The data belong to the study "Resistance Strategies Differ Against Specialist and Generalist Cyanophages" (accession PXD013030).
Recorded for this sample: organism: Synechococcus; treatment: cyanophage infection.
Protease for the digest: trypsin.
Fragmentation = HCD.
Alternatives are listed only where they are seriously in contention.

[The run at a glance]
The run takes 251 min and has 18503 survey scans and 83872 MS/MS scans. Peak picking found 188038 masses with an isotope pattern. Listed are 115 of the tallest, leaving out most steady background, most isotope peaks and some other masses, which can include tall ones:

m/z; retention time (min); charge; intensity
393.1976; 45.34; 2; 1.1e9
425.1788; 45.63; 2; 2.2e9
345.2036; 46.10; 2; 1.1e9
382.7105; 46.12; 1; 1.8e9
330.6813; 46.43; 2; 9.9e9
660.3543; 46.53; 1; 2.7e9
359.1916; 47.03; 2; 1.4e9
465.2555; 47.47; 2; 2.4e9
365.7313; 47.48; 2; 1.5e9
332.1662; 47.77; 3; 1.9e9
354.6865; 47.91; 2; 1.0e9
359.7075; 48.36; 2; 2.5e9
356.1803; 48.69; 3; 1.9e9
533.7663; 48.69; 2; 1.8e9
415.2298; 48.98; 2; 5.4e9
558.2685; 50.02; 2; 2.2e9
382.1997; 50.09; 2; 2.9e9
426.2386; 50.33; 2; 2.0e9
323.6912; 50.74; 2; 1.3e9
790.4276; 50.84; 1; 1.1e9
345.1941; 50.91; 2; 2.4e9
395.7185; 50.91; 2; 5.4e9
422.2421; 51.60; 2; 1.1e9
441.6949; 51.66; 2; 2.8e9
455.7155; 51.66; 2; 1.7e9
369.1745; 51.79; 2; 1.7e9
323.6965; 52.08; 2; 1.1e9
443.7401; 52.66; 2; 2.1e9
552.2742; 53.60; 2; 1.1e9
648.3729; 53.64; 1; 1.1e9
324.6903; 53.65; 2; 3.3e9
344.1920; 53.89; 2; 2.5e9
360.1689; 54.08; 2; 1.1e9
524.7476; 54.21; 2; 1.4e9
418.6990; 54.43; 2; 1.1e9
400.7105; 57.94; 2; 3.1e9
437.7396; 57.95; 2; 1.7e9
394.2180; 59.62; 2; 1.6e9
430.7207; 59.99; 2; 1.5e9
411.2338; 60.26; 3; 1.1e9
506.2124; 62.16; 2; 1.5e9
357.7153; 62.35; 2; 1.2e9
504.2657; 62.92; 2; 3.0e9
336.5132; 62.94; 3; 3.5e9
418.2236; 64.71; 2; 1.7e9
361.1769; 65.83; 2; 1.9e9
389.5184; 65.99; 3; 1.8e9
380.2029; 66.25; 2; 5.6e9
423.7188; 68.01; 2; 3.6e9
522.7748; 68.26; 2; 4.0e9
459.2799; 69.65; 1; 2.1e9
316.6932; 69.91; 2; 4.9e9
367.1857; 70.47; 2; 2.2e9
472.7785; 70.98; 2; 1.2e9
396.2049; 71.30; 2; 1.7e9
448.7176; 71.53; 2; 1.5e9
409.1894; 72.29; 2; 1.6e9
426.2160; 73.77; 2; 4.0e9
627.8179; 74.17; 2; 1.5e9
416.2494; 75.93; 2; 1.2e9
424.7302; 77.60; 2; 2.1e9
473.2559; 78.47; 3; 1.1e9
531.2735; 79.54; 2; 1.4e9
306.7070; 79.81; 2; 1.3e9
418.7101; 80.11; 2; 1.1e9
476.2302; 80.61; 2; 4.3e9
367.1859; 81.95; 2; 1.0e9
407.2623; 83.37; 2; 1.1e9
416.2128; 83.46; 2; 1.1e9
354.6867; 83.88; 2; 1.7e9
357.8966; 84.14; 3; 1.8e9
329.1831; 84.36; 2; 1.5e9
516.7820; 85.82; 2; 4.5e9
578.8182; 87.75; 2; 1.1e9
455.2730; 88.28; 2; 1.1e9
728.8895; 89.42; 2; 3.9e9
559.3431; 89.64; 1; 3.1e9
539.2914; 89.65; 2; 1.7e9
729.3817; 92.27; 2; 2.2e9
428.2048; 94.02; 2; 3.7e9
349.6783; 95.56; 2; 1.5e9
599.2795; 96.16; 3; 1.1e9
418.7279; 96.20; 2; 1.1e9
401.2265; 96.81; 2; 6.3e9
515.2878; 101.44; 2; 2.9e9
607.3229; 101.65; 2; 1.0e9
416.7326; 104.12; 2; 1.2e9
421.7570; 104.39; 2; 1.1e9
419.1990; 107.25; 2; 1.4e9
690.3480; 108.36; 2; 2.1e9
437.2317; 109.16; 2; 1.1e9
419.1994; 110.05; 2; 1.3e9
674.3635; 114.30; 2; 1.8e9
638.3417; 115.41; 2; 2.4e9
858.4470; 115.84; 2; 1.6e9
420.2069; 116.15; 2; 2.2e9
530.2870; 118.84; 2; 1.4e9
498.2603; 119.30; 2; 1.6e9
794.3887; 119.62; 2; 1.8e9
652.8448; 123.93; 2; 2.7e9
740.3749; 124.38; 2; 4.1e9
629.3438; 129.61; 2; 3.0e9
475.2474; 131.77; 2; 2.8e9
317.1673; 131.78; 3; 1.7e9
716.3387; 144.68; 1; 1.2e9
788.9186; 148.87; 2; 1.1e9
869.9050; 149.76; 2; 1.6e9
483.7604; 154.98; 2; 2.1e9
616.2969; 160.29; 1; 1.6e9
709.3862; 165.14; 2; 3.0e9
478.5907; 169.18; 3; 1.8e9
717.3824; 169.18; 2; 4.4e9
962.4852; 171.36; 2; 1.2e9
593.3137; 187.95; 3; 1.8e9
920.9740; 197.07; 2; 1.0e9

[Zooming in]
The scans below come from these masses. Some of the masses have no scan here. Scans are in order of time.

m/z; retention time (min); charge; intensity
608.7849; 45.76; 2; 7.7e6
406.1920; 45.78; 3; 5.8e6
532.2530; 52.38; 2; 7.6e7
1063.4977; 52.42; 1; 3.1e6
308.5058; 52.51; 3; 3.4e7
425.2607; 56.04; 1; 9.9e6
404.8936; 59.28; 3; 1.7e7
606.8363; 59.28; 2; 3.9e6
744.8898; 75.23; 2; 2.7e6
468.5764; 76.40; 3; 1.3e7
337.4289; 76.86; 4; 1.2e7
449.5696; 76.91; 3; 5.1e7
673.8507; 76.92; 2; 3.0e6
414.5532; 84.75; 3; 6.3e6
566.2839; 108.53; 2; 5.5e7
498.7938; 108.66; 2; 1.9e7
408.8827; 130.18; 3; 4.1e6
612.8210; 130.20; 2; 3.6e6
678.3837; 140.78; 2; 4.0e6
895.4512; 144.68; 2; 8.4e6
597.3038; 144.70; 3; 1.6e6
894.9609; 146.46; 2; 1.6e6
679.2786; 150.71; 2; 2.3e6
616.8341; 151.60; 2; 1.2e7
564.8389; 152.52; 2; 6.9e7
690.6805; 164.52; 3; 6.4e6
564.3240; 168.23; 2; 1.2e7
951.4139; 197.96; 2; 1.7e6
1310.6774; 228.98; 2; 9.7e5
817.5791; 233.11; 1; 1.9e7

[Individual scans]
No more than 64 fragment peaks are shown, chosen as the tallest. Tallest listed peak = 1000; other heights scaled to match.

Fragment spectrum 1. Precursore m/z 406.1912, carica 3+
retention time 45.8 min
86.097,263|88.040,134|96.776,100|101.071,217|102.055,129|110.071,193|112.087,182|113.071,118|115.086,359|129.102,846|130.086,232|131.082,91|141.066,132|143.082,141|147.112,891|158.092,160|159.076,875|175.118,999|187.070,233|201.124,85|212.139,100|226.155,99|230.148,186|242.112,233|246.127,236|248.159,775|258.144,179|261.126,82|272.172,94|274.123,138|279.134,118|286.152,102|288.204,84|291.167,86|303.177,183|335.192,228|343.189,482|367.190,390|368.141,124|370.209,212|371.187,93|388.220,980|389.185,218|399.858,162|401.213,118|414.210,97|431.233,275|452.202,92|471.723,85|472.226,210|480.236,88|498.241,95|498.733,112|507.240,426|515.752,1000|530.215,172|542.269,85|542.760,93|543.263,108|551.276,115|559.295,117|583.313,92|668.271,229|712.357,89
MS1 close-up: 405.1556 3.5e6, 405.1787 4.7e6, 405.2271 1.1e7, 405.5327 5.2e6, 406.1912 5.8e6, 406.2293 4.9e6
Labelled peaks:
175.118,y1 +R
303.177,y2 +Q
431.233,y3 +Q
559.295,y4 +Q
480.236,y7^2 +RDE
515.752,y8^2 +A
551.276,y9^2 +A
187.070,b2 +DA
414.210,b4 +AR
158.092,y1-NH3
286.152,y2-NH3
542.269,y4-NH3
471.723,y7-NH3^2
507.240,y8-NH3^2
542.760,y9-NH3^2
88.040,a1
159.076,a2
101.071,imm Q
102.055,imm E
112.087,imm R-NH3
543.263,y9-NH3^2+i
Possible peptides: {"DAARDEQQQR": 0.99}

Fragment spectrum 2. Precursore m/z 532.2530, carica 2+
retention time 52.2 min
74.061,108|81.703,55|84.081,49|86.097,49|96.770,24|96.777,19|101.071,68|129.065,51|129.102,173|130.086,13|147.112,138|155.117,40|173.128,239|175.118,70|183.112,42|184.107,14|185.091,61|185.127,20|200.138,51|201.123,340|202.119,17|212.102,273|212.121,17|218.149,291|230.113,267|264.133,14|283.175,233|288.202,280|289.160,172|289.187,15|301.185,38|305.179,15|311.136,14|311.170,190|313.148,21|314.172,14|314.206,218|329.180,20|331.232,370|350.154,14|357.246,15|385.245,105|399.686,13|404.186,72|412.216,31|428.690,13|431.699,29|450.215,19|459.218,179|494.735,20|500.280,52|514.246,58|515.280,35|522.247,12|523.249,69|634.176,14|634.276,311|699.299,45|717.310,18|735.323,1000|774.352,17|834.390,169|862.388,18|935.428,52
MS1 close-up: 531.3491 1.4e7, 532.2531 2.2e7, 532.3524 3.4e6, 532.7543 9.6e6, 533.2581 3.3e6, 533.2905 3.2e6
Labelled peaks:
175.118,y1 +R
289.160,y3 +GG
404.186,y4 +D
634.276,y6 +TE
735.323,y7 +T
834.390,y8 +V
129.065,b2 +GA
230.113,b3 +T
329.180,b4 +V
717.310,y7-H2O
459.218,y9-H2O^2
494.735,y10-H2O^2
212.102,b3-H2O
311.170,b4-H2O
412.216,b5-H2O
101.071,a2
202.119,a3
301.185,a4
523.249,precursor-H2O^2
173.128,internal-TV-CO
183.112,internal-TV-H2O
201.123,internal-TV
74.061,imm T
Possible peptides: {"GATVTTEDGGR": 0.99}

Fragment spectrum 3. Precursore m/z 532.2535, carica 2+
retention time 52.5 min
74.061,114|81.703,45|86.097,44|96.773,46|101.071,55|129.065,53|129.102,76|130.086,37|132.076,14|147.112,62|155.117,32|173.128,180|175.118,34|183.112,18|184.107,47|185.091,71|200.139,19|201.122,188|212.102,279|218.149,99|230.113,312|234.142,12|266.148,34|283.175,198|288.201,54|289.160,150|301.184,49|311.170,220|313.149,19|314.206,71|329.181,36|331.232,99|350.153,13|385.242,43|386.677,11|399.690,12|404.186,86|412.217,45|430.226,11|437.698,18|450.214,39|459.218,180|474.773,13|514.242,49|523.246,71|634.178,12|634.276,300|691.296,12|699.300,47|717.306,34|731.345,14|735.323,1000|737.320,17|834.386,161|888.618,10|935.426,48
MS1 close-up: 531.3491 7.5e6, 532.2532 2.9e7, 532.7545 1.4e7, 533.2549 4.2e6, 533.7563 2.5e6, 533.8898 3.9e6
Same precursor as scan 2 and at about the same time. Shared peaks include scan 2's b3, b4, y1, y3, y4, y6, y7 and y8.
Labelled peaks:
175.118,y1 +R
289.160,y3 +GG
404.186,y4 +D
634.276,y6 +TE
735.323,y7 +T
834.386,y8 +V
129.065,b2 +GA
230.113,b3 +T
329.181,b4 +V
430.226,b5 +T
717.306,y7-H2O
459.218,y9-H2O^2
212.102,b3-H2O
311.170,b4-H2O
412.217,b5-H2O
101.071,a2
301.184,a4
523.246,precursor-H2O^2
173.128,internal-TV-CO
183.112,internal-TV-H2O
201.122,internal-TV
74.061,imm T
Possible peptides: {"GATVTTEDGGR": 0.99}

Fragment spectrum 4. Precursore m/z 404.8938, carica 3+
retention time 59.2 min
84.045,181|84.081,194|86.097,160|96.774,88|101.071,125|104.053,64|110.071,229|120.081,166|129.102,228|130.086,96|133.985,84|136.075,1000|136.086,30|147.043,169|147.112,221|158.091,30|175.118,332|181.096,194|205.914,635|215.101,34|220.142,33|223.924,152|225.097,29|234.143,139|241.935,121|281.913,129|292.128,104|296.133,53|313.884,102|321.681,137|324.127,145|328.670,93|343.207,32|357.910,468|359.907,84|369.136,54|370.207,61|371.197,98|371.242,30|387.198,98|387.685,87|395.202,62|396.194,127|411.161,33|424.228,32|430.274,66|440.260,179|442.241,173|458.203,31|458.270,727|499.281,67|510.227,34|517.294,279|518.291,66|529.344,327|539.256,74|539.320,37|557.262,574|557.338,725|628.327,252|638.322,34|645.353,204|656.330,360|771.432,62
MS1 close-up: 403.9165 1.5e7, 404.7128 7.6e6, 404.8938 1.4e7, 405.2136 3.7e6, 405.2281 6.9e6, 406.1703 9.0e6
Labelled peaks:
147.112,y1 +K
234.143,y2 +S
371.197,y3 +H
442.241,y4 +A
557.262,y5 +D
656.330,y6 +V
328.670,y6^2
371.242,b3 +RLT
458.270,b4 +S
557.338,b5 +V
771.432,b7 +VD
129.102,y1-H2O
130.086,y1-NH3
424.228,y4-H2O
539.256,y5-H2O
638.322,y6-H2O
440.260,b4-H2O
430.274,a4
529.344,a5
296.133,internal-AHS
324.127,internal-DAH
411.161,internal-DAHS
84.081,imm K-NH3
86.097,imm L/I
110.071,imm H
Possible peptides: {"RLTSVVDAHSK": 0.99}

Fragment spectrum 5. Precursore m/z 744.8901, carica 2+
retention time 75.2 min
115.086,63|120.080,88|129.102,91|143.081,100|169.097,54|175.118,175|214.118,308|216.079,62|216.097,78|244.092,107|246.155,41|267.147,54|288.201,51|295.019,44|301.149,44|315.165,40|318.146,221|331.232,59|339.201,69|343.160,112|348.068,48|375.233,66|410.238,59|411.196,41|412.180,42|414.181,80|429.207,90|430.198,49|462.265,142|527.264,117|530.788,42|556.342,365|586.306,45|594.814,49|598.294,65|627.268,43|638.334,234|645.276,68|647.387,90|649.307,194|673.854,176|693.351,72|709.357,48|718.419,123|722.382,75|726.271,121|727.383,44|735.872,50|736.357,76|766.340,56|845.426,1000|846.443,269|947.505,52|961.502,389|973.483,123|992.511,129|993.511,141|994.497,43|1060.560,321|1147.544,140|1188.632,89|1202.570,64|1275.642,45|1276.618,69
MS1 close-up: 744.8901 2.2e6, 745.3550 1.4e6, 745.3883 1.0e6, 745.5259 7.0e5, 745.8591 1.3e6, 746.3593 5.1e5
Labelled peaks:
175.118,y1 +R
288.201,y2 +L
375.233,y3 +S
462.265,y4 +S
647.387,y5 +K[Carbamidomethyl]
718.419,y6 +A
961.502,y8 +DQ
1060.560,y9 +V
530.788,y9^2
1188.632,y10 +Q
594.814,y10^2
638.334,y11^2 +S
673.854,y12^2 +A
143.081,b2 +AA
214.118,b3 +A
301.149,b4 +S
429.207,b5 +Q
586.306,y10-NH3^2
411.196,b5-H2O
412.180,b5-NH3
115.086,a2
315.165,internal-SQV
343.160,internal-QVD
Possible peptides: {"AAASQVDQAK[Carbamidomethyl]SSLR": 0.90}

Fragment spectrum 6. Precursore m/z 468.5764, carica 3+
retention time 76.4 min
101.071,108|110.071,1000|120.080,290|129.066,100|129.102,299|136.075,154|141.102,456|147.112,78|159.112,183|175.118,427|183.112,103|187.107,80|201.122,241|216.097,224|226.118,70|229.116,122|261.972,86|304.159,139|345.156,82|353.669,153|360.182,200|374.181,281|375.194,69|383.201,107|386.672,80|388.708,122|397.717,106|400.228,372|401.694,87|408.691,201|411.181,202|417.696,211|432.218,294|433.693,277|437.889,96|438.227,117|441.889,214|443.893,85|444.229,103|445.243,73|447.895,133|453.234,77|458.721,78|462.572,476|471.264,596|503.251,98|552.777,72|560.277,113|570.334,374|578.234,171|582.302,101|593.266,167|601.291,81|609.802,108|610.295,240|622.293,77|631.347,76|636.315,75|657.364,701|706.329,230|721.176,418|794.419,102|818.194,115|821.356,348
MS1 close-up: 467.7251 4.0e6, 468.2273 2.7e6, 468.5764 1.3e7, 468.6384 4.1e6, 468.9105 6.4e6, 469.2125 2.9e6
Labelled peaks:
175.118,y1 +R
400.228,y3 +PQ
471.264,y4 +A
570.334,y5 +V
657.364,y6 +S
794.419,y7 +H
397.717,y7^2
552.777,y9^2 +YF
609.802,y10^2 +N
610.295,b4
374.181,b5^2 +H
417.696,b6^2 +S
383.201,y3-NH3
388.708,y7-H2O^2
601.291,y10-NH3^2
593.266,b4-NH3
408.691,b6-H2O^2
458.721,b7-NH3^2
582.302,a4
462.572,precursor-H2O^3
159.112,internal-SV-CO
187.107,internal-SV
226.118,internal-PQ
101.071,imm Q
110.071,imm H
120.080,imm F
136.075,imm Y
Possible peptides: {"K[Carbamidomethyl]NYFHSVAPQR": 0.35, "[Carbamidomethyl]-KNYFHSVAPQR": 0.30, "something unlisted": 0.35}
Positional isomers that this scan does not fully resolve.

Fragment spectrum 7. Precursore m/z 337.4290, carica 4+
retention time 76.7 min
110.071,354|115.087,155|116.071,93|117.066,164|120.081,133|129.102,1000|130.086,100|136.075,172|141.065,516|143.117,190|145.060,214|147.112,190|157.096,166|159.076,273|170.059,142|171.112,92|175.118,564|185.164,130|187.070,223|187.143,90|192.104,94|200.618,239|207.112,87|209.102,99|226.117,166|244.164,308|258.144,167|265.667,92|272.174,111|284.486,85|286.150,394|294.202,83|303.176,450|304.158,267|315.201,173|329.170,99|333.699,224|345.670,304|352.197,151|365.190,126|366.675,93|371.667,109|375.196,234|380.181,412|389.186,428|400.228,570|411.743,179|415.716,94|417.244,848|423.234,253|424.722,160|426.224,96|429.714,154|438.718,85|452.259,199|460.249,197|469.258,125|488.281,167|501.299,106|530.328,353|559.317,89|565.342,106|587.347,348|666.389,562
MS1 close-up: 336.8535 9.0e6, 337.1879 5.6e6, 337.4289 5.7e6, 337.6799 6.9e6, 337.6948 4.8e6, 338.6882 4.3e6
Labelled peaks:
175.118,y1 +R
303.176,y2 +Q
400.228,y3 +P
200.618,y3^2
345.670,b5^2
389.186,b6^2 +S
438.718,b7^2 +V
286.150,y2-NH3
192.104,y3-NH3^2
226.117,b2-NH3
380.181,b6-H2O^2
429.714,b7-H2O^2
258.144,internal-SVA
110.071,imm H
120.081,imm F
136.075,imm Y
Possible peptides: {"KNYFHSVAPQR": 0.99}
Apparently also in the isolation window: ADGVTLHAPK, 3+, precursor 336.85. Ions: y1 147.112, b2 187.070, y2 244.164, y3 315.201, y4 452.259, y5 565.342, y6 666.389

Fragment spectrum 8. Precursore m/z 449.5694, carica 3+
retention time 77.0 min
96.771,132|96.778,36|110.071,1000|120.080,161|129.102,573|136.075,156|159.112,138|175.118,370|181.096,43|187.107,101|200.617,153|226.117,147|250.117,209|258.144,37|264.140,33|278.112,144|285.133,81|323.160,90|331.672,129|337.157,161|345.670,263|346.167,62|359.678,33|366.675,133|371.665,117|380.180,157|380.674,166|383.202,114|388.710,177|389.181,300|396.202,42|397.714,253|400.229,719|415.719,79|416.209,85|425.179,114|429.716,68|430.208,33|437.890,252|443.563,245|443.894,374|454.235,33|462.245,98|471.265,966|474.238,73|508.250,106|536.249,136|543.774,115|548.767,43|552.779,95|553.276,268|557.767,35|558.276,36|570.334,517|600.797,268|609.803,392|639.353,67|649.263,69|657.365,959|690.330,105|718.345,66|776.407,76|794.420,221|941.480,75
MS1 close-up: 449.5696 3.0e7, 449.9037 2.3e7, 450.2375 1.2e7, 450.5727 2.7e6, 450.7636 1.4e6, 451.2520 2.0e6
The same neutral mass as scan 7, at another charge and at about the same time. Recurring here: that scan's b5^2, b6^2, y1, y3 and y3^2.
Labelled peaks:
175.118,y1 +R
400.229,y3 +PQ
200.617,y3^2
471.265,y4 +A
570.334,y5 +V
657.365,y6 +S
794.420,y7 +H
397.714,y7^2
941.480,y8 +F
552.779,y9^2 +Y
609.803,y10^2 +N
553.276,b4
690.330,b5 +H
345.670,b5^2
389.181,b6^2 +S
474.238,b8^2 +VA
383.202,y3-NH3
454.235,y4-NH3
639.353,y6-H2O
776.407,y7-H2O
388.710,y7-H2O^2
462.245,y8-H2O^2
543.774,y9-H2O^2
600.797,y10-H2O^2
226.117,b2-NH3
536.249,b4-NH3
337.157,b5-NH3^2
380.180,b6-H2O^2
380.674,b6-NH3^2
429.716,b7-H2O^2
430.208,b7-NH3^2
443.563,precursor-H2O^3
443.894,precursor-NH3^3
159.112,internal-SV-CO
187.107,internal-SV
250.117,internal-NY-CO
258.144,internal-SVA
278.112,internal-NY
285.133,internal-FH
425.179,internal-NYF
110.071,imm H
120.080,imm F
136.075,imm Y
Possible peptides: {"KNYFHSVAPQR": 0.99}

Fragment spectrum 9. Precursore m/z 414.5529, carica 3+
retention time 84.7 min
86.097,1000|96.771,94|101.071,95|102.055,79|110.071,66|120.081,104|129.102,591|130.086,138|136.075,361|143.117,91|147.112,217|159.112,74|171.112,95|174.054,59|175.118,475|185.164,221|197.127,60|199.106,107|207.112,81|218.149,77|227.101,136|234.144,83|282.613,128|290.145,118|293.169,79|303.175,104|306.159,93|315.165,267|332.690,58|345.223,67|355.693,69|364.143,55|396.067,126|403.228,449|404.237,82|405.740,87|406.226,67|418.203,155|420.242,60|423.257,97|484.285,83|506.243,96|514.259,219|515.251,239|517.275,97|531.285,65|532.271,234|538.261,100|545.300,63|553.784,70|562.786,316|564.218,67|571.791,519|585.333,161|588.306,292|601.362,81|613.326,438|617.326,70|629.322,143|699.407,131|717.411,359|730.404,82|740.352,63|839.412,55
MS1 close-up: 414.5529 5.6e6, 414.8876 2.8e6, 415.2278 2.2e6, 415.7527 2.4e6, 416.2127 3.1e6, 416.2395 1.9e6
Labelled peaks:
175.118,y1 +R
290.145,y2 +D
403.228,y3 +L
532.271,y4 +E
629.322,y5 +P
315.165,y5^2
515.251,y8^2 +RDE
571.791,y9^2 +L
484.285,b4
613.326,b5 +E
355.693,b6^2 +P
514.259,y4-H2O
306.159,y5-H2O^2
740.352,y6-H2O
506.243,y8-H2O^2
562.786,y9-H2O^2
185.164,a2
585.333,a5
199.106,internal-EP-CO
227.101,internal-EP
86.097,imm L/I
102.055,imm E
Possible peptides: {"VLRDEPELDR": 0.99}

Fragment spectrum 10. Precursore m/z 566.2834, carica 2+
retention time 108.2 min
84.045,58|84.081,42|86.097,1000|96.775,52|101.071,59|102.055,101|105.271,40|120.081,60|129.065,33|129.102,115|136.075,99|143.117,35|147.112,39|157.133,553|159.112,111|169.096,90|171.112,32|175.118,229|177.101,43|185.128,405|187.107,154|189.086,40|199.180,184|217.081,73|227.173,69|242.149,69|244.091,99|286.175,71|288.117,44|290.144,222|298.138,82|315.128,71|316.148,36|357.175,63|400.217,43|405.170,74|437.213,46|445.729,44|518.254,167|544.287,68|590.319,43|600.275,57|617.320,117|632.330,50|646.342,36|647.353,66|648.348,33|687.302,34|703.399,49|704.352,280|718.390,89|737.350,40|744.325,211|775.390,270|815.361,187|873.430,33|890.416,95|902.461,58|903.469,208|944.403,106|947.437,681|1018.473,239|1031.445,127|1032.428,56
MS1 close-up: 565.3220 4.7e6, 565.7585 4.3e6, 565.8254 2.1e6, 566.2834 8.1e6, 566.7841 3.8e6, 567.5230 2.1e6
Labelled peaks:
175.118,y1 +R
290.144,y2 +D
405.170,y3 +D
518.254,y4 +L
617.320,y5 +V
704.352,y6 +S
775.390,y7 +A
890.416,y8 +D
947.437,y9 +G
1018.473,y10 +A
185.128,b2 +LA
242.149,b3 +G
357.175,b4 +D
157.133,a2
101.071,internal-AG-CO
129.065,internal-AG
159.112,internal-SV-CO
169.096,internal-SV-H2O
187.107,internal-SV
244.091,internal-AGD
315.128,internal-AGDA
86.097,imm L/I
Possible peptides: {"LAGDASVLDDR": 0.99}

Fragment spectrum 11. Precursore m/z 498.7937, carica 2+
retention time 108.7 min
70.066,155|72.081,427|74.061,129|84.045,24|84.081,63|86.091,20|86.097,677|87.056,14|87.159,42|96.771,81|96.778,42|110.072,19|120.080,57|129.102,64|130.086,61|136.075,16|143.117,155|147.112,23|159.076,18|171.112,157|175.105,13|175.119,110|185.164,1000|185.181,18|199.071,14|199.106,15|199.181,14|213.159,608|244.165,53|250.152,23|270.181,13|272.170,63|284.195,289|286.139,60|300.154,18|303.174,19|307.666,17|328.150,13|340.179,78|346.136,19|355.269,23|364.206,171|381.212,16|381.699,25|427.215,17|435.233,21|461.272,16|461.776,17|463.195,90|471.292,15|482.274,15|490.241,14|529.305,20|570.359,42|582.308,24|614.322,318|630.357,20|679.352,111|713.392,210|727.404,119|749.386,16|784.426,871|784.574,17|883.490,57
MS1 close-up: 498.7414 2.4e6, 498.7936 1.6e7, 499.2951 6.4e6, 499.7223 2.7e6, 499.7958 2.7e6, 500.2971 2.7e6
Labelled peaks:
175.119,y1 +R
303.174,y3 +GA
250.152,y5^2 +PV
614.322,y6 +D
307.666,y6^2
713.392,y7 +V
784.426,y8 +A
883.490,y9 +V
213.159,b2 +LV
284.195,b3 +A
482.274,y5-NH3
185.164,a2
143.117,internal-VA-CO
171.112,internal-VA
270.181,internal-VAV
286.139,internal-AVD
70.066,imm P
72.081,imm V
86.097,imm L/I
Possible peptides: {"LVAVDPVGAR": 0.99}

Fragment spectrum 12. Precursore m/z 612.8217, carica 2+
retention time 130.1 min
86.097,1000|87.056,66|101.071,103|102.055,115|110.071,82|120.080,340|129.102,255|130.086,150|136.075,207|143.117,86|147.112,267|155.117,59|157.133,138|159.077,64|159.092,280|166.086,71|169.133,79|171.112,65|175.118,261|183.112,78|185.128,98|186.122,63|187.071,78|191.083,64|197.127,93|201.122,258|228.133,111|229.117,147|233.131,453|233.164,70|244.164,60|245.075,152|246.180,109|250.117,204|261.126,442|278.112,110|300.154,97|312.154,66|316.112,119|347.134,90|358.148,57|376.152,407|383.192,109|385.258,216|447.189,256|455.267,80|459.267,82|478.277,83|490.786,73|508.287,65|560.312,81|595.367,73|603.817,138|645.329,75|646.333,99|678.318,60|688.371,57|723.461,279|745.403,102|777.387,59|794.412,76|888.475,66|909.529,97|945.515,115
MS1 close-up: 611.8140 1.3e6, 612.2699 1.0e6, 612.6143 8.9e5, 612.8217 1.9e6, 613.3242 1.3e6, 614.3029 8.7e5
Labelled peaks:
147.112,y1 +K
246.180,y2 +V
909.529,y8
455.267,y8^2
490.786,y9^2 +A
245.075,b2 +ED
316.112,b3 +A
129.102,y1-H2O
130.086,y1-NH3
102.055,a1
603.817,precursor-H2O^2
86.097,imm L/I
110.071,imm H
159.092,imm W
Possible peptides: {"EDAWGAHLVVK": 0.98}

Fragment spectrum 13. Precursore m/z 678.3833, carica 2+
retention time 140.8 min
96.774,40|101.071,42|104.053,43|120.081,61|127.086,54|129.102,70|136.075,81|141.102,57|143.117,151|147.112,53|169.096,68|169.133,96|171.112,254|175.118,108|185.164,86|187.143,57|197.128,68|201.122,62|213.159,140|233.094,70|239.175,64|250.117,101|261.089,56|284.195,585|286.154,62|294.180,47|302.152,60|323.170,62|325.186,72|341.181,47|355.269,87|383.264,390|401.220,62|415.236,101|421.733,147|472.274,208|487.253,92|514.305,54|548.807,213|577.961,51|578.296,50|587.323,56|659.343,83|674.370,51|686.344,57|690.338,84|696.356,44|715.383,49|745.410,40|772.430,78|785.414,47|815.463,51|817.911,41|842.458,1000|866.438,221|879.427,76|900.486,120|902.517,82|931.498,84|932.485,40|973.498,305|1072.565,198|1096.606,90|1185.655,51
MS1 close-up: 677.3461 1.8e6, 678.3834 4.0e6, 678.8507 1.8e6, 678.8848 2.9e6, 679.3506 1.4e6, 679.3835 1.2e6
Labelled peaks:
147.112,y1 +K
472.274,y4 +PEV
674.370,y6 +TT
745.410,y7 +A
842.458,y8 +P
421.733,y8^2
973.498,y9 +M
487.253,y9^2
1072.565,y10 +V
1185.655,y11 +I
171.112,b2 +AV
284.195,b3 +I
383.264,b4 +V
514.305,b5 +M
129.102,y1-H2O
143.117,a2
355.269,a4
141.102,internal-PA-CO
169.096,internal-PA
185.164,internal-VI-CO
213.159,internal-VI
104.053,imm M
Possible peptides: {"AVIVMPATTPEVK": 0.99}
Apparently also in the isolation window: MEPVQINADAIR, 2+, precursor 678.85. Ions: y1 175.118, b2 261.089, y6 659.343, y7 772.430, y8 900.486, y10 1096.606

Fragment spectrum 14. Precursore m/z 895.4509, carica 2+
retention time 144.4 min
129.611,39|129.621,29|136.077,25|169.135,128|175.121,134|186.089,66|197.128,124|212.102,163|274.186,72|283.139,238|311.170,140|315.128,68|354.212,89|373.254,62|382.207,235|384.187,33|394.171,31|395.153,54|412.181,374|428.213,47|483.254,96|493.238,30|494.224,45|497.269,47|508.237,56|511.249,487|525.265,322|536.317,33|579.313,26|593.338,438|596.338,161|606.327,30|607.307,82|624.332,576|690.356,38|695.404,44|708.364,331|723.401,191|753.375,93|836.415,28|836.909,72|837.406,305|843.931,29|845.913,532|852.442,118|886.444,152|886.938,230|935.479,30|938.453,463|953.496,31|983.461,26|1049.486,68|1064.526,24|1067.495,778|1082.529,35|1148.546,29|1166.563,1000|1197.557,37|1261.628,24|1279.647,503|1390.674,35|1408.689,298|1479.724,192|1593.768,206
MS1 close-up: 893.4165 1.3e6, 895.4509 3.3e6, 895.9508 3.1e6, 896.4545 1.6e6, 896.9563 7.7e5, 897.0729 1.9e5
Labelled peaks:
175.121,y1 +R
274.186,y2 +V
373.254,y3 +V
536.317,y4 +Y
593.338,y5 +G
708.364,y6 +N[Deamidated]
837.406,y7 +E
938.453,y8 +T
1067.495,y9 +E
1166.563,y10 +V
1279.647,y11 +I
1408.689,y12 +E
1479.724,y13 +A
1593.768,y14 +N
845.913,y15^2 +P
197.128,b2 +VP
311.170,b3 +N
382.207,b4 +A
511.249,b5 +E
624.332,b6 +I
723.401,b7 +V
852.442,b8 +E
953.496,b9 +T
1082.529,b10 +E
1197.557,b11 +N[Deamidated]
1049.486,y9-H2O
1148.546,y10-H2O
1261.628,y11-H2O
1390.674,y12-H2O
836.909,y15-H2O^2
493.238,b5-H2O
494.224,b5-NH3
606.327,b6-H2O
607.307,b6-NH3
935.479,b9-H2O
1064.526,b10-H2O
169.135,a2
354.212,a4
483.254,a5
596.338,a6
695.404,a7
886.444,precursor-H2O^2
886.938,precursor-NH3^2
212.102,internal-PN
283.139,internal-PNA
315.128,internal-NAE
412.181,internal-PNAE
428.213,internal-NAEI
525.265,internal-PNAEI
136.077,imm Y
Possible peptides: {"VPNAEIVETEN[Deamidated]GYVVR": 0.99}

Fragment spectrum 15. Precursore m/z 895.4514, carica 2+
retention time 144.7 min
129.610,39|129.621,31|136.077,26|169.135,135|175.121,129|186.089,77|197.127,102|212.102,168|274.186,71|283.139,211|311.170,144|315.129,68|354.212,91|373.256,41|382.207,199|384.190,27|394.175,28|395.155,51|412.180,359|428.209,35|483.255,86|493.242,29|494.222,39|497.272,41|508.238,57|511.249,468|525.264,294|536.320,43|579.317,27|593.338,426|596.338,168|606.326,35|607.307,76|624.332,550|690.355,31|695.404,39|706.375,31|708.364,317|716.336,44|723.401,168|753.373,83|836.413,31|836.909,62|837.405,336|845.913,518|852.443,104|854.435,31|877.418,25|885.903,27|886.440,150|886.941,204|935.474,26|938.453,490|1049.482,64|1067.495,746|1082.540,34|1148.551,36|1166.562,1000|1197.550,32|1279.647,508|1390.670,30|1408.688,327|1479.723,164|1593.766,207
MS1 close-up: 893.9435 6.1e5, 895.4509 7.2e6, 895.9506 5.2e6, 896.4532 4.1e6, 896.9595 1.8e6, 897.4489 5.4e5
The same precursor as scan 14 and at about the same time. Shared peaks include that scan's y8, y9, y10, y11, y12, y13, y14 and y15^2.
Labelled peaks:
175.121,y1 +R
274.186,y2 +V
373.256,y3 +V
536.320,y4 +Y
593.338,y5 +G
708.364,y6 +N[Deamidated]
837.405,y7 +E
938.453,y8 +T
1067.495,y9 +E
1166.562,y10 +V
1279.647,y11 +I
1408.688,y12 +E
1479.723,y13 +A
1593.766,y14 +N
845.913,y15^2 +P
197.127,b2 +VP
311.170,b3 +N
382.207,b4 +A
511.249,b5 +E
624.332,b6 +I
723.401,b7 +V
852.443,b8 +E
1082.540,b10 +TE
1197.550,b11 +N[Deamidated]
1049.482,y9-H2O
1148.551,y10-H2O
1390.670,y12-H2O
836.909,y15-H2O^2
493.242,b5-H2O
494.222,b5-NH3
606.326,b6-H2O
607.307,b6-NH3
706.375,b7-NH3
935.474,b9-H2O
169.135,a2
354.212,a4
483.255,a5
596.338,a6
695.404,a7
886.440,precursor-H2O^2
886.941,precursor-NH3^2
212.102,internal-PN
283.139,internal-PNA
315.129,internal-NAE
412.180,internal-PNAE
428.209,internal-NAEI
525.264,internal-PNAEI
136.077,imm Y
Possible peptides: {"VPNAEIVETEN[Deamidated]GYVVR": 0.99}

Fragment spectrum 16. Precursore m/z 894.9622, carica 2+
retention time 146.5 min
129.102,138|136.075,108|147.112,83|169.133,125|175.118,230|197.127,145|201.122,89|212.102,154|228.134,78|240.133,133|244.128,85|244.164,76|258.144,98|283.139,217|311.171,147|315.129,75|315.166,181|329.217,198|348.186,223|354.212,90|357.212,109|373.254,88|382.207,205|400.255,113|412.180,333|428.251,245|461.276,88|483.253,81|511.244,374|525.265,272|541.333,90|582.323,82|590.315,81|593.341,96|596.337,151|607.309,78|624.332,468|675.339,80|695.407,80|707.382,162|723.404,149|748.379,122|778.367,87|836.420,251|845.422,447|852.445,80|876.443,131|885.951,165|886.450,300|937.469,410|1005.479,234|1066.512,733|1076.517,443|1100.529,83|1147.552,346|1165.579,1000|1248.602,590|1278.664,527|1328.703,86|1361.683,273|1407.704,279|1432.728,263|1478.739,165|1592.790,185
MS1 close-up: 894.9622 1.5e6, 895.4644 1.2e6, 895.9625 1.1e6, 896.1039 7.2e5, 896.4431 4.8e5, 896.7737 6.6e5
Relative to scan 14, this peptide measures about 0.98 Da lighter. The peaks in common include that scan's b4, b5, b6, b7, b8, y1, y3 and y5. Shifted by that mass: scan 14's y6 to 707.382, y7 to 836.420, y8 to 937.469, y9 to 1066.512, y10 to 1165.579.
Labelled peaks:
175.118,y1 +R
373.254,y3 +VV
593.341,y5 +GY
707.382,y6 +N
836.420,y7 +E
937.469,y8 +T
1066.512,y9 +E
1165.579,y10 +V
1278.664,y11 +I
1407.704,y12 +E
1478.739,y13 +A
1592.790,y14 +N
845.422,y15^2 +P
197.127,b2 +VP
311.171,b3 +N
382.207,b4 +A
511.244,b5 +E
624.332,b6 +I
723.404,b7 +V
852.445,b8 +E
607.309,b6-NH3
169.133,a2
354.212,a4
483.253,a5
596.337,a6
695.407,a7
885.951,precursor-H2O^2
886.450,precursor-NH3^2
212.102,internal-PN
283.139,internal-PNA
315.129,internal-NAE
412.180,internal-PNAE
525.265,internal-PNAEI
136.075,imm Y
Possible peptides: {"VPNAEIVETENGYVVR": 0.99}

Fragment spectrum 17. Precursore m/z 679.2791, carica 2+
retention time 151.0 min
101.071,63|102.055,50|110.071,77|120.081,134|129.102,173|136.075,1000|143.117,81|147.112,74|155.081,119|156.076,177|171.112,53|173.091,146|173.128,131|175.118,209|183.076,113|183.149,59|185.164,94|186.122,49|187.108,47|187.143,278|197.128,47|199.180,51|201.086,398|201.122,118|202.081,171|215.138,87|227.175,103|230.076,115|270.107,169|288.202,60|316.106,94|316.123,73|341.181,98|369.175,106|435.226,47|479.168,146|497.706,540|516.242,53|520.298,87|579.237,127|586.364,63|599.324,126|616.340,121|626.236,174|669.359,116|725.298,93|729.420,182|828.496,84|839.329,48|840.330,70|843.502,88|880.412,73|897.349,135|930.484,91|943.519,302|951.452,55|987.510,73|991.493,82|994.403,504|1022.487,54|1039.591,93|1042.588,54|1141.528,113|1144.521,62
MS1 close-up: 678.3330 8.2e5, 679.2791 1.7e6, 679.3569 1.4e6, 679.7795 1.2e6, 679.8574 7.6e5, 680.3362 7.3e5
Labelled peaks:
156.076,y1 +H
316.106,y2 +C[Carbamidomethyl]
479.168,y3 +Y
626.236,y4 +F
725.298,y5 +V
840.330,y6 +D
897.349,y7 +G
994.403,y8 +P
497.706,y8^2
579.237,y9^2 +Y
201.086,b2 +EA
183.076,b2-H2O
102.055,a1
173.091,a2
155.081,internal-PG
270.107,internal-PGD
369.175,internal-PGDV
516.242,internal-PGDVF
110.071,imm H
120.081,imm F
136.075,imm Y
Possible peptides: {"EAYPGDVFYC[Carbamidomethyl]H": 0.99}

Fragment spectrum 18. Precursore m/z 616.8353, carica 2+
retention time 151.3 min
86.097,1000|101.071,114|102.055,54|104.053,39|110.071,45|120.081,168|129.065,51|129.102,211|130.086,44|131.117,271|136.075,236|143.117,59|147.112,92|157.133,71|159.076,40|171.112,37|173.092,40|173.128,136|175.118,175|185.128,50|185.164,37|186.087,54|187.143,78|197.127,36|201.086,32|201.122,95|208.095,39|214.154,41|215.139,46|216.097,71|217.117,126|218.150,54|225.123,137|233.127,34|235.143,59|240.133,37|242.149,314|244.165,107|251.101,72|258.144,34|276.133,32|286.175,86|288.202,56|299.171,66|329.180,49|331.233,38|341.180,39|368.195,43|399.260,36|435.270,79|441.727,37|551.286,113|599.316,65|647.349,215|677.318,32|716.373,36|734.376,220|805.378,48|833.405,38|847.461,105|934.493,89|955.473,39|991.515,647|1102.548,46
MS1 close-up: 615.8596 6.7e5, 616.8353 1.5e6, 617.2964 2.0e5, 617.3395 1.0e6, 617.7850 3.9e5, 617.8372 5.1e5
Labelled peaks:
175.118,y1 +R
288.202,y2 +I
435.270,y3 +F
647.349,y5 +PD
734.376,y6 +S
847.461,y7 +L
934.493,y8 +S
991.515,y9 +G
242.149,b2 +LQ
299.171,b3 +G
716.373,y6-H2O
1102.548,y10-NH3
551.286,y10-H2O^2
225.123,b2-NH3
368.195,b4-H2O
214.154,a2
173.128,internal-SL-CO
186.087,internal-QG
201.122,internal-SL
240.133,internal-GSL-H2O
258.144,internal-GSL
86.097,imm L/I
101.071,imm Q
120.081,imm F
Possible peptides: {"LQGSLSPDFIR": 0.99}

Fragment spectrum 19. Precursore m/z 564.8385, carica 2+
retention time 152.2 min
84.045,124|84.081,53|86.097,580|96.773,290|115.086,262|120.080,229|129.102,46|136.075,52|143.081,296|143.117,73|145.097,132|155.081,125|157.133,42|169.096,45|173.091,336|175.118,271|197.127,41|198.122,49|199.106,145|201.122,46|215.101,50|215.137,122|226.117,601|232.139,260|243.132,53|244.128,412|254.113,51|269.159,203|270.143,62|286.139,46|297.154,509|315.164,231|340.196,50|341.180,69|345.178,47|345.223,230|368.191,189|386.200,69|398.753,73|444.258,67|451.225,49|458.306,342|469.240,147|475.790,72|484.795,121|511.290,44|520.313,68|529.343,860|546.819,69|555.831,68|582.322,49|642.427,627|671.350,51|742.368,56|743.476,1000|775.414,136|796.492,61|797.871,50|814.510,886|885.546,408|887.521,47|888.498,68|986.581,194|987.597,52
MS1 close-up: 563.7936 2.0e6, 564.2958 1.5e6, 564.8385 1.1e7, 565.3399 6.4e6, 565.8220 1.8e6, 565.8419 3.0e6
Labelled peaks:
175.118,y1 +R
232.139,y2 +G
345.223,y3 +L
458.306,y4 +L
529.343,y5 +A
642.427,y6 +I
743.476,y7 +T
814.510,y8 +A
885.546,y9 +A
143.081,b2 +AA
244.128,b3 +T
315.164,b4 +A
386.200,b5 +A
796.492,y8-H2O
398.753,y8-H2O^2
484.795,y10-H2O^2
520.313,y11-H2O^2
226.117,b3-H2O
297.154,b4-H2O
368.191,b5-H2O
469.240,b6-H2O
582.322,b7-H2O
115.086,a2
555.831,precursor-H2O^2
145.097,internal-AT-CO
155.081,internal-AT-H2O
173.091,internal-AT
197.127,internal-TI-H2O
215.137,internal-TI
345.178,internal-TAAT
86.097,imm L/I
Possible peptides: {"AATAATIALLGR": 0.99}

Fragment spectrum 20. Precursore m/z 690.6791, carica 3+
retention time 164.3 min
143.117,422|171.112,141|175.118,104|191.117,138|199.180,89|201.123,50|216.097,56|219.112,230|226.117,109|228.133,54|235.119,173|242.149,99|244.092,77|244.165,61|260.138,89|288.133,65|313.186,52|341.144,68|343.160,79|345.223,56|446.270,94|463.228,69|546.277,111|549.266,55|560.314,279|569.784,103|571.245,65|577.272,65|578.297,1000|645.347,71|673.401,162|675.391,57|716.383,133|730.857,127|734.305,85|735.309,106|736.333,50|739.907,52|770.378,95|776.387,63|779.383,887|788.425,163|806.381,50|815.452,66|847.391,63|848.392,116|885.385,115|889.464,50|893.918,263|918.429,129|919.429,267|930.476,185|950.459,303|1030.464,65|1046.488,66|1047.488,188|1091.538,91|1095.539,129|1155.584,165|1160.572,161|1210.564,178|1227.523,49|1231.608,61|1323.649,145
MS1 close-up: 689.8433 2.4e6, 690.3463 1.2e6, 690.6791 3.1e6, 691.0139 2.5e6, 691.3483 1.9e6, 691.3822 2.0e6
Labelled peaks:
175.118,y1 +R
345.223,y3 +GL
446.270,y4 +T
560.314,y5 +N
673.401,y6 +I
788.425,y7 +D
1095.539,y10 +GSY
1210.564,y11 +D
1323.649,y12 +L
730.857,y13^2 +H
779.383,y14^2 +P
893.918,y16^2 +ND
950.459,y17^2 +I
171.112,b2 +GL
770.378,y14-H2O^2
143.117,a2
343.160,internal-IND
463.228,internal-DPHL
Possible peptides: {"GLINDPHLDGSYDINTGLR": 0.99}
Apparently also in the isolation window: LLPQDVAVGWQR, 2+, precursor 691.38. Ions: y4 546.277, y5 645.347, y6 716.383, y7 815.452, y8 930.476, y10 1155.584

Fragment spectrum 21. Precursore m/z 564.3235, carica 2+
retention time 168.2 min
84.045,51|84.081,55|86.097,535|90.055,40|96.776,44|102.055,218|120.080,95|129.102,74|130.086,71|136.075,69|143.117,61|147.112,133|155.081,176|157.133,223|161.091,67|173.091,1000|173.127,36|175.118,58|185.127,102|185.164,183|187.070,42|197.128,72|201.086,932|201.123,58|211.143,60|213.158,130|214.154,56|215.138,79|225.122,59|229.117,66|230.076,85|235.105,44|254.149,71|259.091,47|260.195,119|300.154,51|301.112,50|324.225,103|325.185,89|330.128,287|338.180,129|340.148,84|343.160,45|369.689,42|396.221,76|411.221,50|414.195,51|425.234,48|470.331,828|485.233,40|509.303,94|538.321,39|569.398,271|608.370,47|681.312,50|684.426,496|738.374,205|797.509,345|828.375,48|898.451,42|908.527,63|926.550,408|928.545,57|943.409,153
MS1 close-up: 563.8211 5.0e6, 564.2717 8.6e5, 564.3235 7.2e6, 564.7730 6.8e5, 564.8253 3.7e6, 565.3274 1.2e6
Labelled peaks:
147.112,y1 +K
260.195,y2 +L
470.331,y4 +PL
569.398,y5 +V
684.426,y6 +D
797.509,y7 +L
926.550,y8 +E
201.086,b2 +AE
330.128,b3 +E
129.102,y1-H2O
130.086,y1-NH3
173.091,a2
197.128,internal-VP
201.123,internal-LD-CO
211.143,internal-PL
229.117,internal-LD
259.091,internal-EE
324.225,internal-PLL
425.234,internal-LDVP
84.045,imm E-H2O
84.081,imm K-NH3
86.097,imm L/I
102.055,imm E
Possible peptides: {"AEELDVPLLK selected as M+1": 0.90}

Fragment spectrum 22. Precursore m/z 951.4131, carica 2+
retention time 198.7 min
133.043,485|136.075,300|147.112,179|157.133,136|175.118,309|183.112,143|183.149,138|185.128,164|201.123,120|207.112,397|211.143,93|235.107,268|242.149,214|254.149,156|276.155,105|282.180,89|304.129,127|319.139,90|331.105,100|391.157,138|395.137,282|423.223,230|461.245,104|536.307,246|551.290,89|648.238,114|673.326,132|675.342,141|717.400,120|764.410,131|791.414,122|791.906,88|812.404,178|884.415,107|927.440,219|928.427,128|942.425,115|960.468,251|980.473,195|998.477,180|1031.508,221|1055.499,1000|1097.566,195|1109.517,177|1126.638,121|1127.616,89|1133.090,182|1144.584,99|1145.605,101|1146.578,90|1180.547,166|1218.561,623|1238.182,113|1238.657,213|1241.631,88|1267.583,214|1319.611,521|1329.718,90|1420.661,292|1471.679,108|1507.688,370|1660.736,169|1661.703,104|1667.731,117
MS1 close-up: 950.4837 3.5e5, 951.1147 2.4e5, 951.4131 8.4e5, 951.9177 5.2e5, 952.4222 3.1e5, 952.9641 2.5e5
Labelled peaks:
147.112,y1 +K
276.155,y2 +E
423.223,y3 +F
536.307,y4 +L
927.440,y7 +DFE
998.477,y8 +A
1055.499,y9 +G
1218.561,y10 +Y
1319.611,y11 +T
1420.661,y12 +T
1507.688,y13 +S
1667.731,y14 +C[Carbamidomethyl]
235.107,b2 +SF
395.137,b3 +C[Carbamidomethyl]
980.473,y8-H2O
207.112,a2
391.157,internal-GADF
133.043,imm C(cam)
136.075,imm Y
Possible peptides: {"SFC[Carbamidomethyl]STTYGADFELFEK": 0.99}

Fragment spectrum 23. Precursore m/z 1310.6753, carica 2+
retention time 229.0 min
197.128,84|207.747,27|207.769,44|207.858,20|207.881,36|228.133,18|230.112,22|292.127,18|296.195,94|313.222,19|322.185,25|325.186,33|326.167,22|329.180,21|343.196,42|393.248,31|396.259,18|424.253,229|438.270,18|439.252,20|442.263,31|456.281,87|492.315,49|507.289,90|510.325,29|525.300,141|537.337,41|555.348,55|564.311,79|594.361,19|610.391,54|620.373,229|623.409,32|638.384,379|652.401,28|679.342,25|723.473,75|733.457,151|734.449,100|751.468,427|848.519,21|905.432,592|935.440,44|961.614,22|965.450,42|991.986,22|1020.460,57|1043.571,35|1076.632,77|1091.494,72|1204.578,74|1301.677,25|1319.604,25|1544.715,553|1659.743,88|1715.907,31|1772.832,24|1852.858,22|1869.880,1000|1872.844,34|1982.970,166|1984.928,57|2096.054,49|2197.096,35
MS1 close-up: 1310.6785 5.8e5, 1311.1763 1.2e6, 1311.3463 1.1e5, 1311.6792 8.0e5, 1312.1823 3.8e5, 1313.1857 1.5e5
Labelled peaks:
322.185,y2 +FR
564.311,y4 +EI
679.342,y5 +D
905.432,y7 +PE
1020.460,y8 +D
1091.494,y9 +A
1204.578,y10 +I
1319.604,y11 +D
1544.715,y13 +PQ
1659.743,y14 +D
1772.832,y15 +L
1869.880,y16 +P
935.440,y16^2
1982.970,y17 +L
991.986,y17^2
2096.054,y18 +L
2197.096,y19 +T
197.128,b2 +PV
296.195,b3 +V
424.253,b4 +Q
525.300,b5 +T
638.384,b6 +L
751.468,b7 +L
848.519,b8 +P
1076.632,b10 +LD
1715.907,b16
1852.858,y16-NH3
507.289,b5-H2O
620.373,b6-H2O
733.457,b7-H2O
396.259,a4
610.391,a6
723.473,a7
1301.677,precursor-H2O^2
228.133,internal-VQ
230.112,internal-QT
325.186,internal-QTL-H2O
326.167,internal-PLD
329.180,internal-VQT
343.196,internal-QTL
439.252,internal-LPLD
442.263,internal-VQTL
456.281,internal-QTLL
Possible peptides: {"PVVQTLLPLDPQDIADPEDEIFR": 0.99}

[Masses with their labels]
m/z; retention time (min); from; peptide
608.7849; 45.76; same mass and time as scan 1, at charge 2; DAARDEQQQR
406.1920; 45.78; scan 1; DAARDEQQQR
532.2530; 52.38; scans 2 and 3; GATVTTEDGGR
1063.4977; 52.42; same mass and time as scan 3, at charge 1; GATVTTEDGGR
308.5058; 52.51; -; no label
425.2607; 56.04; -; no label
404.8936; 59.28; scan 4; RLTSVVDAHSK
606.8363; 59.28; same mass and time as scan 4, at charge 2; RLTSVVDAHSK
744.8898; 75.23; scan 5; AAASQVDQAK[Carbamidomethyl]SSLR
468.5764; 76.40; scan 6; K[Carbamidomethyl]NYFHSVAPQR (only a guess)
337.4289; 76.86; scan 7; KNYFHSVAPQR
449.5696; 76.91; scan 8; KNYFHSVAPQR
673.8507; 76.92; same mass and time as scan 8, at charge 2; KNYFHSVAPQR
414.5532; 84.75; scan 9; VLRDEPELDR
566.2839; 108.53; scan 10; LAGDASVLDDR
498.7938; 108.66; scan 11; LVAVDPVGAR
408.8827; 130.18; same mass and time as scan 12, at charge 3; EDAWGAHLVVK
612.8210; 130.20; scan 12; EDAWGAHLVVK
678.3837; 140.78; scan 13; AVIVMPATTPEVK
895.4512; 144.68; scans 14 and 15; VPNAEIVETEN[Deamidated]GYVVR
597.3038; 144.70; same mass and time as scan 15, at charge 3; VPNAEIVETEN[Deamidated]GYVVR
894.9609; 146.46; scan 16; VPNAEIVETENGYVVR
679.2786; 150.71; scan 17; EAYPGDVFYC[Carbamidomethyl]H
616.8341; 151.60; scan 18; LQGSLSPDFIR
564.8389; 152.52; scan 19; AATAATIALLGR
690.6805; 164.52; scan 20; GLINDPHLDGSYDINTGLR
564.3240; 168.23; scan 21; AEELDVPLLK selected as M+1
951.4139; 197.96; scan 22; SFC[Carbamidomethyl]STTYGADFELFEK
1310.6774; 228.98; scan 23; PVVQTLLPLDPQDIADPEDEIFR
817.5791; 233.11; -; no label